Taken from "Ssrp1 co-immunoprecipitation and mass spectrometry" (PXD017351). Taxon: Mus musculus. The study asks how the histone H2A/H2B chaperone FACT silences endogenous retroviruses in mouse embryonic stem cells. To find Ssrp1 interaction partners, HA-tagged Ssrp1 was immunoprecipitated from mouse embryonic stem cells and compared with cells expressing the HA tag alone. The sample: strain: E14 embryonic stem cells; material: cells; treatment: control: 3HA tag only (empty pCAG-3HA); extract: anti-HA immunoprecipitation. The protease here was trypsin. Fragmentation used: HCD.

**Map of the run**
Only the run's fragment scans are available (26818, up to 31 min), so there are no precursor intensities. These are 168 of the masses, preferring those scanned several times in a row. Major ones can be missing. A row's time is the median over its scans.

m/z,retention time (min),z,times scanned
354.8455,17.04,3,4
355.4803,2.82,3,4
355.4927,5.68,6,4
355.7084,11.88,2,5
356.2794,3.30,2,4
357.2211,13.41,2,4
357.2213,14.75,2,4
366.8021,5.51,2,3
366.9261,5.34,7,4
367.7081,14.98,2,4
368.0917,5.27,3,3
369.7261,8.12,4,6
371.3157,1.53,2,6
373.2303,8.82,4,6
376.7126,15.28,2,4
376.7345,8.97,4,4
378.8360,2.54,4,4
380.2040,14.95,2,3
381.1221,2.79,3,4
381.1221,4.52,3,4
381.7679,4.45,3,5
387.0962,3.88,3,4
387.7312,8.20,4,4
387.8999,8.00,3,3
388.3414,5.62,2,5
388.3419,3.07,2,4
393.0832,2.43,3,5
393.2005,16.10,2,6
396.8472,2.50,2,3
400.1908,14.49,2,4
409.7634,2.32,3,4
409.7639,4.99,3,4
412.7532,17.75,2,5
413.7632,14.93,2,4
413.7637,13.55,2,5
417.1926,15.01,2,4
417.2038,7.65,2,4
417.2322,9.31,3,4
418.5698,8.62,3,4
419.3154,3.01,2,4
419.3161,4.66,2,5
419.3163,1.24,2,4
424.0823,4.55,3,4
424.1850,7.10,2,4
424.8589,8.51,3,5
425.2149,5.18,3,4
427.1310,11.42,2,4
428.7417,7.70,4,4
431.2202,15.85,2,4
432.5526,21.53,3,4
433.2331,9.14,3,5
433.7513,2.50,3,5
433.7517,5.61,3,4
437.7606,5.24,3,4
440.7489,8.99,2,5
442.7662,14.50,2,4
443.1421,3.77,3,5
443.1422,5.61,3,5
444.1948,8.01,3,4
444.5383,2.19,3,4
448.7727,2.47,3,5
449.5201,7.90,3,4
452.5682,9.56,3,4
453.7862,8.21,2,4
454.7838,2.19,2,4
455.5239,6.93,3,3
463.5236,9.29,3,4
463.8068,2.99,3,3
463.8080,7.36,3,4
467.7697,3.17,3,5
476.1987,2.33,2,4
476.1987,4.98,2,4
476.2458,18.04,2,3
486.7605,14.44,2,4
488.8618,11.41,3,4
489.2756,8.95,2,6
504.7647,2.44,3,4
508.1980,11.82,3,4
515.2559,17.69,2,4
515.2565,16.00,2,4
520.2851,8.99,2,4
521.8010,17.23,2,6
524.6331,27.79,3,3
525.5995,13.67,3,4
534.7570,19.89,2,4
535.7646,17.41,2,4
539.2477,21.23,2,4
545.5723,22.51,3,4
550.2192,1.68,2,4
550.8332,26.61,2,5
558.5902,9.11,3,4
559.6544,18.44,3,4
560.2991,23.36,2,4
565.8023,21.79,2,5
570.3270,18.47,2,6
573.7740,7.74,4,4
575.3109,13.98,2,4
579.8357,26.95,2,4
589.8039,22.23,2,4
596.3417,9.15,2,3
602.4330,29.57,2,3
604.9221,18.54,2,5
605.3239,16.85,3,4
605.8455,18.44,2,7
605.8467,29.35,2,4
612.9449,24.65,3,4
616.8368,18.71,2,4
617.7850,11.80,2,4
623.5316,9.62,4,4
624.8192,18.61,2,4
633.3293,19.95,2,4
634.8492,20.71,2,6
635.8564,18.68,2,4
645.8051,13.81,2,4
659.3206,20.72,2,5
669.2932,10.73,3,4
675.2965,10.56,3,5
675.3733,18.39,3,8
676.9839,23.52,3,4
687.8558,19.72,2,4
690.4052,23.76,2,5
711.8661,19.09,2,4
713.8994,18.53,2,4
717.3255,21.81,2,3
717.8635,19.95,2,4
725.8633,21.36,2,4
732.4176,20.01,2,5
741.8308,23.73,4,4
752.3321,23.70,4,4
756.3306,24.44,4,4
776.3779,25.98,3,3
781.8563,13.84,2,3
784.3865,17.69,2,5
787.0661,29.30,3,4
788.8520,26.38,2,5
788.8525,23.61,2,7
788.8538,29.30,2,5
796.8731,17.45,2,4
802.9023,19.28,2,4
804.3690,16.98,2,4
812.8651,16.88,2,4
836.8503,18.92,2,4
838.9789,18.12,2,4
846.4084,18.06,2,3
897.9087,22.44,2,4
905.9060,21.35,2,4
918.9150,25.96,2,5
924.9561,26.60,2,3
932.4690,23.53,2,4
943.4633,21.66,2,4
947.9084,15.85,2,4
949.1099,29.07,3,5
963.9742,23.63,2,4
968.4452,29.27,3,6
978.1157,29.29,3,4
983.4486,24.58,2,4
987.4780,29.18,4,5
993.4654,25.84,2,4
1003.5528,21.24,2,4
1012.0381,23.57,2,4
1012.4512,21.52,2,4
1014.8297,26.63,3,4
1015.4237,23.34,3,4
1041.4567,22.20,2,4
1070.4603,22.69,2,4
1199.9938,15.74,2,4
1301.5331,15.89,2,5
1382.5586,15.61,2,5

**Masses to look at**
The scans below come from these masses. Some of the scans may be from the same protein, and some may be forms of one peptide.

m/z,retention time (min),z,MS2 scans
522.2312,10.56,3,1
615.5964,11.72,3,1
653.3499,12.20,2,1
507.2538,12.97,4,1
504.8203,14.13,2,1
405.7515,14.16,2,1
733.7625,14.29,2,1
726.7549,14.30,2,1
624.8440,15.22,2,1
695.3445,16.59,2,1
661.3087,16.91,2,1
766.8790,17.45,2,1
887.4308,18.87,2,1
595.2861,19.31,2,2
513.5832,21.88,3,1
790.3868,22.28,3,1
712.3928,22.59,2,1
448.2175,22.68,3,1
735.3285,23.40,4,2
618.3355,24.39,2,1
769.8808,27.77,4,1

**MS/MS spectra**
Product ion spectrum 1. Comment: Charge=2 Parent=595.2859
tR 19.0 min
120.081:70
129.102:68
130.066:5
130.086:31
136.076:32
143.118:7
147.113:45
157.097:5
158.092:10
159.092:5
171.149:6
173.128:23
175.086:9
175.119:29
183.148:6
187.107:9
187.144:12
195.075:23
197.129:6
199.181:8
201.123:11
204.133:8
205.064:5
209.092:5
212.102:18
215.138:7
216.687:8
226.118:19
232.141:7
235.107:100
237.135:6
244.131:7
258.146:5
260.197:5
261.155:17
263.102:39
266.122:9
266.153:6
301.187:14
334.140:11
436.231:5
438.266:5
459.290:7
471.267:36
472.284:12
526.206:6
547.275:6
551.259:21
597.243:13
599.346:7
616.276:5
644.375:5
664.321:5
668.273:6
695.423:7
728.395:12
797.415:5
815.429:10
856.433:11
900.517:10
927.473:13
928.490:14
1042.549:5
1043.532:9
Match: DFAC[+58.0055]VHQALK (90%)
Source protein: Plasma protease C1 inhibitor (Serping1, P97290)
Interpreted peaks:
120.08: imm F
129.10: y1-H2O
130.09: y1-NH3
147.11: y1
235.11: a2
260.20: y2
263.10: b2
334.14: b3
436.23: VHQA internal
459.29: y4
526.21: C[+58.0055]VHQ internal
695.42: y6
856.43: y7
927.47: y8

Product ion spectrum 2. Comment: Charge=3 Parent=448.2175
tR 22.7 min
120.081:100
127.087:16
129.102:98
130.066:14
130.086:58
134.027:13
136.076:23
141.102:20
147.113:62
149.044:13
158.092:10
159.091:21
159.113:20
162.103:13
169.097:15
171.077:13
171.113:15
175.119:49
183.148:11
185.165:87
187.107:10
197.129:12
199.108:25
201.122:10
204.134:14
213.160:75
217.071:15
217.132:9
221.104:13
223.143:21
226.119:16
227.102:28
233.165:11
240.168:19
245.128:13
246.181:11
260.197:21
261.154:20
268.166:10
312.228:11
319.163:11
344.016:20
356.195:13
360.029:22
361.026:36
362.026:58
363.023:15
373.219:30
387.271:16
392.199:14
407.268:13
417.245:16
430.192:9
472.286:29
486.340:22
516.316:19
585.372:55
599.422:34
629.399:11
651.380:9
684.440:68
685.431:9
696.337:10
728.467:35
Match: TGDKEC[+58.0055]PFFIK (90%)
Source protein: Retinitis pigmentosa 9 protein homolog (rp9, P97762)
Interpreted peaks:
120.08: imm F
129.10: y1-H2O
130.09: y1-NH3
147.11: y1
204.13: y3++
260.20: y2
407.27: y3
651.38: y5
Apparently also in the isolation window: APELVLVR, charge 2, m/z 448.78; its peaks: b2 169.10, y1 175.12, y3 387.27, y4 486.34, y5 599.42, y6 728.47

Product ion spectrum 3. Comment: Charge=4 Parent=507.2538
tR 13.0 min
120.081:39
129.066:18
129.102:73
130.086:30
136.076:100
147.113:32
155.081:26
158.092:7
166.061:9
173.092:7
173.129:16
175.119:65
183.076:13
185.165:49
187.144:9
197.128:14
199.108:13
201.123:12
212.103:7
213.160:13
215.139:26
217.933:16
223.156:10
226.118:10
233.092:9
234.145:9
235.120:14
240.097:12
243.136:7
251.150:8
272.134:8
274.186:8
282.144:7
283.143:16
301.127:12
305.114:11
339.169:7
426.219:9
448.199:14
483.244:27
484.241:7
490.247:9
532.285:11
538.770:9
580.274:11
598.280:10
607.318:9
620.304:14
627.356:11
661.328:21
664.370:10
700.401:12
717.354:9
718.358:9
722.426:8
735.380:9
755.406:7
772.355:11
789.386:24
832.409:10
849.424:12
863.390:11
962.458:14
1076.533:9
Match: VLEQDTQHIVNEHGHNR (90%)
Source protein: Reduced expression 2 (Rex2, A2AWF2)
Interpreted peaks:
158.09: y1-NH3
175.12: y1
185.17: a2
213.16: b2
272.13: y2-NH3
426.22: y3
483.24: y4
620.30: y5
863.39: y7
962.46: y8

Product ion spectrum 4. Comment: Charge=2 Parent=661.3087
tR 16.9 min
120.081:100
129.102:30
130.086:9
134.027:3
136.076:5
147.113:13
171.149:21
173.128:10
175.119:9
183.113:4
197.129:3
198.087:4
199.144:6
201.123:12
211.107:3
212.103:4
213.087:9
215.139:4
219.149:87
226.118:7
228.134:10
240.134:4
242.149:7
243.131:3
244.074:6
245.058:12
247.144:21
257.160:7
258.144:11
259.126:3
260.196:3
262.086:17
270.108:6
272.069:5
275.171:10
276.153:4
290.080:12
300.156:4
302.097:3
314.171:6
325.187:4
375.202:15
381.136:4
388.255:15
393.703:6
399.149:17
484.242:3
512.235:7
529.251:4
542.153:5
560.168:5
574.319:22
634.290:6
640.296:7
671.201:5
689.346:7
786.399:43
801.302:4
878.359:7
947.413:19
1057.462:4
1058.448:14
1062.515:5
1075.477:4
Match: FVQC[+58.0055]PDGELQK (90%)
Source protein: RuvB-like 2 (Ruvbl2, Q9WTM5)
Interpreted peaks:
120.08: imm F
129.10: y1-H2O
130.09: y1-NH3
147.11: y1
213.09: PD internal
219.15: a2
228.13: VQ internal
242.15: LQ internal
247.14: b2
257.16: y2-H2O
258.14: y2-NH3
262.09: QC[+58.0055]-CO internal
270.11: PDG internal
275.17: y2
290.08: QC[+58.0055] internal
300.16: GEL internal
302.10: DGE internal
375.20: b3
388.26: y3
393.70: y7++
399.15: PDGE internal
512.24: PDGEL internal
574.32: y5
640.30: PDGELQ internal
689.35: y6
786.40: y7
947.41: y8
1057.46: y9-H2O
1058.45: y9-NH3
1075.48: y9

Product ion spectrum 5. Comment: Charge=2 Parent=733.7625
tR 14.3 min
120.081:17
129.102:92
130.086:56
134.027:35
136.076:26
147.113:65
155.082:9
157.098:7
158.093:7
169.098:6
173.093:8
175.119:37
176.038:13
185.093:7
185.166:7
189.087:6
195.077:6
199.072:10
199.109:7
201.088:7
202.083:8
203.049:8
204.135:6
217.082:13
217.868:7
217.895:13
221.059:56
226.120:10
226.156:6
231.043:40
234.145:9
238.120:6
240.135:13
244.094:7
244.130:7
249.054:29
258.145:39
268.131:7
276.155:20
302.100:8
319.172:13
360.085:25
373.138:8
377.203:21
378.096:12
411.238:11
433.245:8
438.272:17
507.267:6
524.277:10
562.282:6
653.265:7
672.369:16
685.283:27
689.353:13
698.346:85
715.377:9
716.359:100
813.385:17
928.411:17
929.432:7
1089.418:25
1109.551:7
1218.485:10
Match: C[+58.0055]SEC[+58.0055]DKC[+58.0055]FTEK (90%)
Source protein: Reduced expression 2 (Rex2, A2AWF2)
Interpreted peaks:
120.08: imm F
129.10: y1-H2O
130.09: y1-NH3
134.03: a1
147.11: y1
189.09: SE-CO internal
199.07: SE-H2O internal
217.08: SE internal
221.06: a2
231.04: b2-H2O
244.13: DK internal
249.05: b2
258.15: y2-H2O
276.16: y2
360.09: b3-H2O
377.20: y3
378.10: b3
524.28: y4
653.27: y10++
685.28: y5
813.39: y6
928.41: y7
1089.42: y8
1218.49: y9

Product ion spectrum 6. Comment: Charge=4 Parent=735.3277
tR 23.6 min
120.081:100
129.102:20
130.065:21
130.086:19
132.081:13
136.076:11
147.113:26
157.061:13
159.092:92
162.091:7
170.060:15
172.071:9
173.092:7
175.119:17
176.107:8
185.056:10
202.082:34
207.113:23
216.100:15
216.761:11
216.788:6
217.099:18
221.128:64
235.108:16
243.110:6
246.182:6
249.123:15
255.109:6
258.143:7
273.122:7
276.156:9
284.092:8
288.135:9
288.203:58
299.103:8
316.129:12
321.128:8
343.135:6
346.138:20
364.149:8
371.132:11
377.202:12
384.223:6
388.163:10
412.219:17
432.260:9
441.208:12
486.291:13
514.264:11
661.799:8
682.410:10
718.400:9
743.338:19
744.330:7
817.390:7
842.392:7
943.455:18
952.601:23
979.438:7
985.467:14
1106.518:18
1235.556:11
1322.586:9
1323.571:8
Match: not identified

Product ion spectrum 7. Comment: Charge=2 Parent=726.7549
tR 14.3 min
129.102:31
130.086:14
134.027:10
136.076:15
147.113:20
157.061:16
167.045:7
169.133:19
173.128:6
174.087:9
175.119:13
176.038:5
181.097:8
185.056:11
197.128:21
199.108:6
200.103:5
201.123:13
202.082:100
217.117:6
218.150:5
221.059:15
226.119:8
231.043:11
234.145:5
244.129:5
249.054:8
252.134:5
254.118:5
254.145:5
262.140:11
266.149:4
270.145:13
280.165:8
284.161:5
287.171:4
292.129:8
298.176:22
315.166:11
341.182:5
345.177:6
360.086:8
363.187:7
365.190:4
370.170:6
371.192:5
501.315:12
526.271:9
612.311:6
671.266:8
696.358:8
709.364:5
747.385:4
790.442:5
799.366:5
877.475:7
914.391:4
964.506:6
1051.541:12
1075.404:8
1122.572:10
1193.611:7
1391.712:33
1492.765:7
Match: C[+58.0055]SEC[+58.0055]DKC[+58.0055]FTDK (90%)
Source protein: Reduced expression 2 (Rex2, A2AWF2)
Interpreted peaks:
129.10: y1-H2O
130.09: y1-NH3
134.03: a1
147.11: y1
221.06: a2
231.04: b2-H2O
244.13: y2-H2O
249.05: b2
262.14: y2
345.18: y3-H2O
360.09: b3-H2O
363.19: y3
671.27: y5
799.37: y6
914.39: y7
1075.40: y8
Apparently also in the isolation window: SNISSPVTPTAASSSSTTPTRK, charge 3, m/z 726.38; its peaks: b2 202.08, b3 315.17, y4 501.32, y7 790.44, y8 877.48, y9 964.51, y10 1051.54, y11 1122.57, y12 1193.61, y14 1391.71, y15 1492.77

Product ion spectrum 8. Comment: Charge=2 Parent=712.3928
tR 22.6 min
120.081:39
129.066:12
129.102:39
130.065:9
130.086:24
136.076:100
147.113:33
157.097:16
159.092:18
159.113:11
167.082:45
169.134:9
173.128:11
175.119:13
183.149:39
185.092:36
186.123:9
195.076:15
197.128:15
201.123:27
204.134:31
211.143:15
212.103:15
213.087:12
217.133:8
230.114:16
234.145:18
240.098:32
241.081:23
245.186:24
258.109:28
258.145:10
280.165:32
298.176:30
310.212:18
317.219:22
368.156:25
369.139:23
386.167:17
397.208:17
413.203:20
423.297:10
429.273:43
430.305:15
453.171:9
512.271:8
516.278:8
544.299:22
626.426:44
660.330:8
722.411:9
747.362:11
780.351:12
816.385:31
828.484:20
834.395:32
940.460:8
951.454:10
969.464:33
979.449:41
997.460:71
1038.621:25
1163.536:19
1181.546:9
Match: QEQPISDPVLLGK (99%)
Source protein: Zinc finger and SCAN domain containing protein 4C (Zscan4c, Q80VJ6)
Interpreted peaks:
129.10: y1-H2O
130.09: y1-NH3
147.11: y1
186.12: y2-H2O
204.13: y2
230.11: a2
240.10: b2-H2O
241.08: b2-NH3
258.11: b2
280.17: PIS-H2O internal
298.18: PIS internal
310.21: PVL internal
317.22: y3
368.16: b3-H2O
369.14: b3-NH3
386.17: b3
413.20: PISD internal
423.30: PVLL internal
430.31: y4
626.43: y6
780.35: b7-H2O
828.48: y8
1038.62: y10

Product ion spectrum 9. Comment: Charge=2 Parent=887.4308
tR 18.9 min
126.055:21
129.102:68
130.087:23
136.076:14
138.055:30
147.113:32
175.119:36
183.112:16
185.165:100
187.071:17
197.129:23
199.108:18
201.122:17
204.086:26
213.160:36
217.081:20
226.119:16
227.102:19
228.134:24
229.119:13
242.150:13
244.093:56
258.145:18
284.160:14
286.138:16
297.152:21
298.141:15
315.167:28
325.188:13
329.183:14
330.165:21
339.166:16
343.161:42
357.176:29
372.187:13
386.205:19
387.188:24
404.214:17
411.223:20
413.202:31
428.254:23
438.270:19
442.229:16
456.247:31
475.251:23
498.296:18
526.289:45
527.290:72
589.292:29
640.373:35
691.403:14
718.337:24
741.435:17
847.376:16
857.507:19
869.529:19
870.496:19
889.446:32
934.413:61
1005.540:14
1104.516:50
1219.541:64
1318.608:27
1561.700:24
Match: VLGGEVDGLSEENAQEK (99%)
Source protein: RecQ-mediated genome instability protein 1 (Rmi1, Q9D4G9)
Interpreted peaks:
129.10: y1-H2O
130.09: y1-NH3
147.11: y1
185.17: a2
213.16: b2
228.13: LGG internal
244.09: GGE internal
258.15: y2-H2O
286.14: GEV internal
330.17: LSE internal
343.16: GGEV internal
357.18: LGGE internal
386.21: y3-H2O
387.19: y3-NH3
404.21: y3
456.25: b5
475.25: y4
589.29: y5
718.34: y6
847.38: y7
934.41: y8
1104.52: y10
1219.54: y11
1318.61: y12
1561.70: y15

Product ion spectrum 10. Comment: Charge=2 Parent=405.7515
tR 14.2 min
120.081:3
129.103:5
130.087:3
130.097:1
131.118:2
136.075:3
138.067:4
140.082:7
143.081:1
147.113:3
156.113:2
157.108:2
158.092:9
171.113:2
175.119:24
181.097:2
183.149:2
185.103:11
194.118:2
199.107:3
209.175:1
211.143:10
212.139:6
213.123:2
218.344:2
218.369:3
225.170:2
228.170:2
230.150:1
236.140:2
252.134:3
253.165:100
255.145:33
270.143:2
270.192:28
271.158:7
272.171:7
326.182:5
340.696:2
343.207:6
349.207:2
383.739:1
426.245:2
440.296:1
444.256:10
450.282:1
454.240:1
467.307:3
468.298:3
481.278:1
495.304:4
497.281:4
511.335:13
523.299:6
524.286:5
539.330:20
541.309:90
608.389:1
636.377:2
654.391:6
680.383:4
Match: LRPTAPR (99%)
Source protein: Complement C4-B (C4b, P01029)
Interpreted peaks:
157.11: y1-H2O
158.09: y1-NH3
171.11: PT-CO internal
175.12: y1
181.10: PT-H2O internal
199.11: PT internal
252.13: PTA-H2O internal
253.17: b2-NH3
255.15: y2-NH3
270.14: PTA internal
270.19: b2
271.16: y5++
272.17: y2
326.18: y3-NH3
340.70: y6-NH3++
343.21: y3
349.21: y6++
426.25: y4-H2O
444.26: y4
450.28: b4-H2O
511.34: a5
523.30: y5-H2O
524.29: y5-NH3
539.33: b5
541.31: y5
608.39: a6
636.38: b6
680.38: y6-NH3

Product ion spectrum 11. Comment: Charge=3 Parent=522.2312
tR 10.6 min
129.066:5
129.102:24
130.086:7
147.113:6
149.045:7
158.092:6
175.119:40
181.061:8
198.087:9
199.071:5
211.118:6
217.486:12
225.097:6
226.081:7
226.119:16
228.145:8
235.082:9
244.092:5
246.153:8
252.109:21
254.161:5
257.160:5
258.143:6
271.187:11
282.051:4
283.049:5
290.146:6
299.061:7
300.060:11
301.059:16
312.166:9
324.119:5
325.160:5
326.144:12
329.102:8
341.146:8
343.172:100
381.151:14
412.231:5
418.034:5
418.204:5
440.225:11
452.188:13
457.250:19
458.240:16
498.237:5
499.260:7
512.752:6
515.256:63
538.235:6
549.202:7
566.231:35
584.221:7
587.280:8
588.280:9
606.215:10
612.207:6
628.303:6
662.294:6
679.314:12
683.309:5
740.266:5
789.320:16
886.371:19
Match: NHEANLPC[+58.0055]ESHQK (90%)
Source protein: Zinc finger and SCAN domain containing protein 4C (Zscan4c, Q80VJ6) (or a close relative)
Interpreted peaks:
129.10: y1-H2O
130.09: y1-NH3
147.11: y1
235.08: b2-NH3
252.11: b2
257.16: y2-H2O
258.14: y2-NH3
381.15: b3
412.23: y3
452.19: b4
499.26: y4
538.24: a5
549.20: b5-NH3
566.23: b5
612.21: PC[+58.0055]ESH internal
628.30: y5
662.29: b6-NH3
679.31: b6
740.27: PC[+58.0055]ESHQ internal
789.32: y6
886.37: y7

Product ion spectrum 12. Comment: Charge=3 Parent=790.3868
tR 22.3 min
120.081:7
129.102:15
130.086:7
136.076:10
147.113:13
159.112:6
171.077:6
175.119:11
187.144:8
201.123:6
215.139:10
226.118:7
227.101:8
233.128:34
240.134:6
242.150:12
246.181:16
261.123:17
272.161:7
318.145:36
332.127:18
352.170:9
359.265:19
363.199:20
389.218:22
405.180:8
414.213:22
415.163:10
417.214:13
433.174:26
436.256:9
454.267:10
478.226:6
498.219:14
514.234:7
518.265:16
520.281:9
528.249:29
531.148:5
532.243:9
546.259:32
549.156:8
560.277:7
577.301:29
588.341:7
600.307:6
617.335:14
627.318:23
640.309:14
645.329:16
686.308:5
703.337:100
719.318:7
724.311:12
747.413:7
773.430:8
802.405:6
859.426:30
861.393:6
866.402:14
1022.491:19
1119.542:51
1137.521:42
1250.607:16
Match: IYHPEPEVGDIPYGVPQDSTR (99%)
Source protein: Zinc finger and SCAN domain containing protein 4C (Zscan4c, Q80VJ6) (or a close relative)
Interpreted peaks:
136.08: imm Y
175.12: y1
318.15: PYG internal
352.17: y6++
363.20: y3
414.21: b3
417.21: PYGV internal
478.23: y4
498.22: PEVGD internal
560.28: y10++
640.31: b5
686.31: y6-NH3
703.34: y6
802.41: y7
859.43: y8
866.40: b7
1022.49: b9
1119.54: y10
1137.52: b10
1250.61: b11

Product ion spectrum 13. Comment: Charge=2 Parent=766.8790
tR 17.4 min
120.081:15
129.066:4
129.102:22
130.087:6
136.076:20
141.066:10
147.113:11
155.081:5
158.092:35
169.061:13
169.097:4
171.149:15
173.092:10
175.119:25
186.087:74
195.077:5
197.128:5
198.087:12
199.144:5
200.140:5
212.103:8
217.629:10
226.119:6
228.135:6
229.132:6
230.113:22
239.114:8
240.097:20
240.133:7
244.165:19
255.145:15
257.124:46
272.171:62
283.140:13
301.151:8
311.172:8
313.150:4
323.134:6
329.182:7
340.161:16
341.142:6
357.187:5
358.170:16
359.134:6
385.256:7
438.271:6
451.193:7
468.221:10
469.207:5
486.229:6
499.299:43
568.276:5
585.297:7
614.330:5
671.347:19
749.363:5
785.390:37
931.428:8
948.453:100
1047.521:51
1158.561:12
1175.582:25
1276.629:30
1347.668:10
Match: NAATQVYNGDNIPR (99%)
Source protein: a variant or close relative of Zinc finger and SCAN domain containing protein 4C (Zscan4c, Q80VJ6)
Interpreted peaks:
136.08: imm Y
155.08: AT-H2O internal
158.09: a2
169.06: b2-NH3
173.09: AT internal
175.12: y1
186.09: b2
200.14: QV-CO internal
212.10: TQ-H2O internal
228.14: QV internal
229.13: a3
230.11: TQ internal
239.11: b3-H2O
240.10: b3-NH3
255.15: y2-NH3
257.12: b3
272.17: y2
283.14: ATQ-H2O internal
301.15: ATQ internal
311.17: TQV-H2O internal
329.18: TQV internal
340.16: b4-H2O
341.14: b4-NH3
358.17: b4
385.26: y3
468.22: b5-H2O
469.21: b5-NH3
486.23: b5
499.30: y4
568.28: b6-NH3
585.30: b6
614.33: y5
671.35: y6
785.39: y7
931.43: y8-NH3
948.45: y8
1047.52: y9
1158.56: y10-NH3
1175.58: y10
1276.63: y11
1347.67: y12

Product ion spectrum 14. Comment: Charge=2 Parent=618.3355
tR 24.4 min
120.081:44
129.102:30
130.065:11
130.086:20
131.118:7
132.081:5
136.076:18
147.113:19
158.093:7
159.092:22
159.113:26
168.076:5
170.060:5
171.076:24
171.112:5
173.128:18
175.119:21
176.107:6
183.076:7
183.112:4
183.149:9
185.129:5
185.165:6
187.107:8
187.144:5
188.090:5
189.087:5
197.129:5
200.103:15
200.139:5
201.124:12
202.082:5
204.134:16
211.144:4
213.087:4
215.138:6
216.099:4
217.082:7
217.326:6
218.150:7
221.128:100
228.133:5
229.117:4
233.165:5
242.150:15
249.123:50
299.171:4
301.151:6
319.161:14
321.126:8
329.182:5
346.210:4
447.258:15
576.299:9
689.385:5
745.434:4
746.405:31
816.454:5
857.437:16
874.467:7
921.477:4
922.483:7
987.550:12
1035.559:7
Match: TFLQGLETQAK (99%)
Source protein: a variant or close relative of Complement C4-B (C4b, P01029)
Interpreted peaks:
120.08: imm F
129.10: y1-H2O
130.09: y1-NH3
147.11: y1
171.11: GL internal
200.10: QA internal
200.14: y2-H2O
201.12: y2-NH3
218.15: y2
221.13: a2
242.15: LQ internal
249.12: b2
299.17: LQG internal
301.15: TQA internal
329.18: y3-NH3
346.21: y3
447.26: y4
576.30: y5
689.39: y6
746.41: y7
857.44: y8-NH3
874.47: y8
987.55: y9

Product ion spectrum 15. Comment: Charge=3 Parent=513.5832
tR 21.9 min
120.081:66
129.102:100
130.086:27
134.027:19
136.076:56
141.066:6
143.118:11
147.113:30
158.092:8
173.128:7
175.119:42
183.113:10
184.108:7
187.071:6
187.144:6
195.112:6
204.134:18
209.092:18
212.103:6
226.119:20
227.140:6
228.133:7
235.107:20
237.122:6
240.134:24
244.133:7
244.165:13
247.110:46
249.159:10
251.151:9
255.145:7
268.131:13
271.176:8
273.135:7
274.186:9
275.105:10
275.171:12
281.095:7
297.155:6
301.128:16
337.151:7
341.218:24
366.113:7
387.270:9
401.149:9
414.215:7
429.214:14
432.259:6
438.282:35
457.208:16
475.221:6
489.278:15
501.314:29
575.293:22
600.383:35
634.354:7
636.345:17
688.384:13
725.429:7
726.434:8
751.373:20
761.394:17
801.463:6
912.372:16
Match: DKADFC[+58.0055]IIHYAGK (90%)
Source protein: Myosin-9 (Myh9, Q8VDD5) (or a close relative)
Interpreted peaks:
120.08: imm F
129.10: y1-H2O
130.09: y1-NH3
136.08: imm Y
147.11: y1
204.13: y2
226.12: b2-H2O
275.17: y3
297.16: b3-H2O
414.22: IHY internal
575.29: y5
688.38: y6
801.46: y7

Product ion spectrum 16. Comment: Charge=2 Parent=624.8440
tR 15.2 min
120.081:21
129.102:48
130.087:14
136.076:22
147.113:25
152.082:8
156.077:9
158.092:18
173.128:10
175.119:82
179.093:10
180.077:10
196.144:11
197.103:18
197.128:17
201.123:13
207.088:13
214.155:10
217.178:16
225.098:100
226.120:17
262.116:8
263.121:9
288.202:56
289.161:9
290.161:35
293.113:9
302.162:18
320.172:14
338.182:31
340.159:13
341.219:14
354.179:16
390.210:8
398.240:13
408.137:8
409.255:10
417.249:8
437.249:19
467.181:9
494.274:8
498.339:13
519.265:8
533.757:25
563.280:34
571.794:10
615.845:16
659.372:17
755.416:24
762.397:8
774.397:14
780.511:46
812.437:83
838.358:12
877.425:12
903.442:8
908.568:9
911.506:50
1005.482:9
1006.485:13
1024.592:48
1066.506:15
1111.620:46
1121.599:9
Match: HSLVGPQQIGGR (99%)
Source protein: SH3KBP1-binding protein 1 (Shkbp1, Q6P7W2)
Interpreted peaks:
158.09: y1-NH3
173.13: SL-CO internal
175.12: y1
197.10: a2
201.12: SL internal
207.09: b2-H2O
225.10: b2
226.12: PQ internal
289.16: y3
320.17: b3-H2O
338.18: b3
354.18: PQQ internal
409.26: a4
437.25: b4
494.27: b5
615.85: prec-H2O++
755.42: y7
812.44: y8
911.51: y9
1024.59: y10
1111.62: y11

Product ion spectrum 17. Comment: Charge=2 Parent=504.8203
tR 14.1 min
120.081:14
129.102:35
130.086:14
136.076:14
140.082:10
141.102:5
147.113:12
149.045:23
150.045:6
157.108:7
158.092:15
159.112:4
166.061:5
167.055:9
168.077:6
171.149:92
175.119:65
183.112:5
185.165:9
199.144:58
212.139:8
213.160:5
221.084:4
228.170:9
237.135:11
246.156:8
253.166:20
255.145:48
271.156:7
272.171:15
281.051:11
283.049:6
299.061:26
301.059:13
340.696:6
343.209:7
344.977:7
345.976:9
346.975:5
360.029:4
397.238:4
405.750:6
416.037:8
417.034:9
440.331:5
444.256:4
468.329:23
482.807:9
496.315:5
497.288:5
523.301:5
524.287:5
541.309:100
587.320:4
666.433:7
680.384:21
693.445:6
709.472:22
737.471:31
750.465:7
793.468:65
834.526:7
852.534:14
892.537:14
Compared with scan 10, the neutral mass is about 198.14 Da heavier. The peaks in common include scan 10's y1, y2, y3, y4, y5 and y5++. Moved by the same mass: that scan's b2 to 468.33 (b4 here), b5 to 737.47 (b7 here), b6 to 834.53 (b8 here).
Match: VVLRPTAPR (99%)
Source protein: Complement C4-B (C4b, P01029)
Interpreted peaks:
157.11: y1-H2O
158.09: y1-NH3
171.15: a2
175.12: y1
185.17: VL-CO internal
199.14: b2
213.16: VL internal
255.15: y2-NH3
271.16: y5++
272.17: y2
340.70: y6-NH3++
343.21: y3
397.24: y7-NH3++
405.75: y7++
440.33: a4
444.26: y4
468.33: b4
523.30: y5-H2O
524.29: y5-NH3
541.31: y5
666.43: b6
680.38: y6-NH3
709.47: a7
737.47: b7
793.47: y7-NH3
834.53: b8
892.54: y8-NH3

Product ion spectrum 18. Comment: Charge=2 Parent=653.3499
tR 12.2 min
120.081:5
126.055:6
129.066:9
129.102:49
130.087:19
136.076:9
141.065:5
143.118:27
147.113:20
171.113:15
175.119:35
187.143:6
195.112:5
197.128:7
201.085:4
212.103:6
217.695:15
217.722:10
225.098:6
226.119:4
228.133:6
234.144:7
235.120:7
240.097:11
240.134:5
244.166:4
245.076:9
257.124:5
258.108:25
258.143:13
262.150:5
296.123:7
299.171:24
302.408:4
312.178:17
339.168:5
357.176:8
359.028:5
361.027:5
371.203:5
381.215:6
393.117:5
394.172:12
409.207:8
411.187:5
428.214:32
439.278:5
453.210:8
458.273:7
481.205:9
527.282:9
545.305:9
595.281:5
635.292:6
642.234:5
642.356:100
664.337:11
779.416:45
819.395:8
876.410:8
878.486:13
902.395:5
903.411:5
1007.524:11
Match: AVQEVHPSPVSR (99%)
Source protein: Krueppel-like factor 12 (Klf12, O35738)
Interpreted peaks:
143.12: a2
171.11: b2
175.12: y1
197.13: PV internal
228.13: VQ internal
235.12: HP internal
240.10: QE-H2O internal
258.11: QE internal
262.15: y2
299.17: b3
339.17: VQE-H2O internal
357.18: VQE internal
381.22: PSPV internal
411.19: b4-NH3
428.21: b4
458.27: y4
527.28: b5
545.31: y5
642.36: y6
664.34: b6
779.42: y7
878.49: y8
1007.52: y9

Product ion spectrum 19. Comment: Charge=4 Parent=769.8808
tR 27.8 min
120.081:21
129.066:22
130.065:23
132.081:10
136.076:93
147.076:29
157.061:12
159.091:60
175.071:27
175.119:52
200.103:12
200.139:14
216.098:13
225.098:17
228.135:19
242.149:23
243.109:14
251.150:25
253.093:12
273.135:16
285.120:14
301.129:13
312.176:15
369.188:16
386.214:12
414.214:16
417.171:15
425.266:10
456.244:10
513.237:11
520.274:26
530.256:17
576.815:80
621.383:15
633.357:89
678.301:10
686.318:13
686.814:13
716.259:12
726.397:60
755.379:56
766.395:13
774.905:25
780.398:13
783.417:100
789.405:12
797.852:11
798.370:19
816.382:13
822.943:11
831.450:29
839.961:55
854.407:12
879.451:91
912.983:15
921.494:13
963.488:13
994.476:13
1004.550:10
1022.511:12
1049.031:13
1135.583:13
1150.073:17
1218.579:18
Match: LQETASWLLAQQLGDGSFHDPC[+58.0055]PVIHR (90%)
Source protein: Complement C4-B (C4b, P01029) (or a close relative)
Interpreted peaks:
120.08: imm F
159.09: imm W
175.12: y1
242.15: b2
312.18: y2
425.27: y3
513.24: y13+++
621.38: y5
797.85: y14++
798.37: b7-H2O
816.38: b7
854.41: y15++
879.45: y7
994.48: y8

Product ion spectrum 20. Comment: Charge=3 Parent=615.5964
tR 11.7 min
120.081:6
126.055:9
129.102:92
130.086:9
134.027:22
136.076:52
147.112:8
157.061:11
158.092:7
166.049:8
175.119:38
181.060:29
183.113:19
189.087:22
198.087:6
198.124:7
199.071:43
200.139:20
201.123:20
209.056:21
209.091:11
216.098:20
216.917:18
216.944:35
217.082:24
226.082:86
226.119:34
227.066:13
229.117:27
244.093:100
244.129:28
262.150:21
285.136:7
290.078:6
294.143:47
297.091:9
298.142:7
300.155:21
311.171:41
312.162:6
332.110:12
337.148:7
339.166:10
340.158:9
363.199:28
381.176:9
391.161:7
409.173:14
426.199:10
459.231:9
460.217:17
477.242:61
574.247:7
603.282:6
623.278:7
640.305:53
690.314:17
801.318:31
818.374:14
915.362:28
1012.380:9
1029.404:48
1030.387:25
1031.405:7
Match: ENISEDKNNC[+58.0055]YNTSR (90%)
Source protein: Zinc finger and SCAN domain containing protein 4C (Zscan4c, Q80VJ6) (or a close relative)
Interpreted peaks:
136.08: imm Y
158.09: y1-NH3
175.12: y1
183.11: IS-H2O internal
189.09: TS internal
199.07: SE-H2O internal
201.12: IS internal
216.10: a2
217.08: SE internal
226.08: b2-H2O
227.07: b2-NH3
244.09: b2
244.13: DK internal
262.15: y2
332.11: SED internal
339.17: b3-H2O
363.20: y3
426.20: b4-H2O
459.23: y4-H2O
460.22: y4-NH3
477.24: y4
623.28: y5-NH3
640.31: y5
801.32: y6
915.36: y7
1012.38: y8-NH3
1029.40: y8

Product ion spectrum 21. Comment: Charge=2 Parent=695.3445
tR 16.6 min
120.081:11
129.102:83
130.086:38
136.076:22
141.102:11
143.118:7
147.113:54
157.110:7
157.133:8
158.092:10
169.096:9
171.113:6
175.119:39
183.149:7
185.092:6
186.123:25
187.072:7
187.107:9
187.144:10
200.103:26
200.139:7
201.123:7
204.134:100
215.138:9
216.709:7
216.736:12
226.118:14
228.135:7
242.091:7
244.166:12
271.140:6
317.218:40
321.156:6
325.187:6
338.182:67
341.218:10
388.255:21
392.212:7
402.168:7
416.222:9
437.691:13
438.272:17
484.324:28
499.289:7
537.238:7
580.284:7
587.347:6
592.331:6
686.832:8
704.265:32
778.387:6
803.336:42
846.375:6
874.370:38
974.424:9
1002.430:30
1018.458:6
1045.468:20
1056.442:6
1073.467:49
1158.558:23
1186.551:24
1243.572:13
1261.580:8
Match: RQC[+58.0055]EEVAQALGK (90%)
Source protein: Galactokinase (Galk1, Q9R0N0)
Interpreted peaks:
129.10: y1-H2O
130.09: y1-NH3
143.12: VA-CO internal
147.11: y1
171.11: VA internal
186.12: y2-H2O
187.11: y2-NH3
200.10: AQ internal
204.13: y2
271.14: AQA internal
317.22: y3
388.26: y4
402.17: b6++
437.69: b7++
499.29: y5-NH3
537.24: b9++
587.35: y6
686.83: prec-NH3++
704.27: b5
803.34: b6
846.38: a7
874.37: b7
1002.43: b8
1045.47: a9
1056.44: b9-NH3
1073.47: b9
1158.56: a10
1186.55: b10
1243.57: b11

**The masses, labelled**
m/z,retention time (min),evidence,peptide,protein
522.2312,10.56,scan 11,NHEANLPC[+58.0055]ESHQK,Zscan4c (or a close relative)
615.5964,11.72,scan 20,ENISEDKNNC[+58.0055]YNTSR,Zscan4c (or a close relative)
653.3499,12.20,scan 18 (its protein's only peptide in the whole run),AVQEVHPSPVSR,Klf12 (rests on one peptide)
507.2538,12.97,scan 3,VLEQDTQHIVNEHGHNR,Rex2
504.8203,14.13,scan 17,VVLRPTAPR,C4b
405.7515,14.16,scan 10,LRPTAPR,C4b
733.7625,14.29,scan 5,C[+58.0055]SEC[+58.0055]DKC[+58.0055]FTEK,Rex2
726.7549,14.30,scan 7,C[+58.0055]SEC[+58.0055]DKC[+58.0055]FTDK,Rex2
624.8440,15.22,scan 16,HSLVGPQQIGGR,Shkbp1
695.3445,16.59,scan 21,RQC[+58.0055]EEVAQALGK,Galk1
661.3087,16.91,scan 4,FVQC[+58.0055]PDGELQK,Ruvbl2
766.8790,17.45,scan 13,NAATQVYNGDNIPR,a variant or close relative of Zscan4c
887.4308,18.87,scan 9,VLGGEVDGLSEENAQEK,Rmi1
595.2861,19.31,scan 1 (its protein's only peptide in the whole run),DFAC[+58.0055]VHQALK,Serping1 (rests on one peptide)
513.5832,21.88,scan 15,DKADFC[+58.0055]IIHYAGK,Myh9 (or a close relative)
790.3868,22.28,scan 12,IYHPEPEVGDIPYGVPQDSTR,Zscan4c (or a close relative)
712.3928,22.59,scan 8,QEQPISDPVLLGK,Zscan4c
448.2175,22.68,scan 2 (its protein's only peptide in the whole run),TGDKEC[+58.0055]PFFIK,rp9 (rests on one peptide)
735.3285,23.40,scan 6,unlabelled,-
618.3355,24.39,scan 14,TFLQGLETQAK,a variant or close relative of C4b
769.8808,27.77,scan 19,LQETASWLLAQQLGDGSFHDPC[+58.0055]PVIHR,C4b (or a close relative)

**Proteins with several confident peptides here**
- Scans 3, 5 and 7: 3 peptides of Reduced expression 2 (Rex2, A2AWF2). These scans cover residues 81-97, 253-263 and 393-403 of its 685 residues.
- Scans 8, 11, 12, 13 and 20: 5 peptides of Zinc finger and SCAN domain containing protein 4C (Zscan4c, Q80VJ6) or of its close relatives.
- Scans 10, 14, 17 and 19: 4 peptides of Complement C4-B (C4b, P01029) or of its close relatives.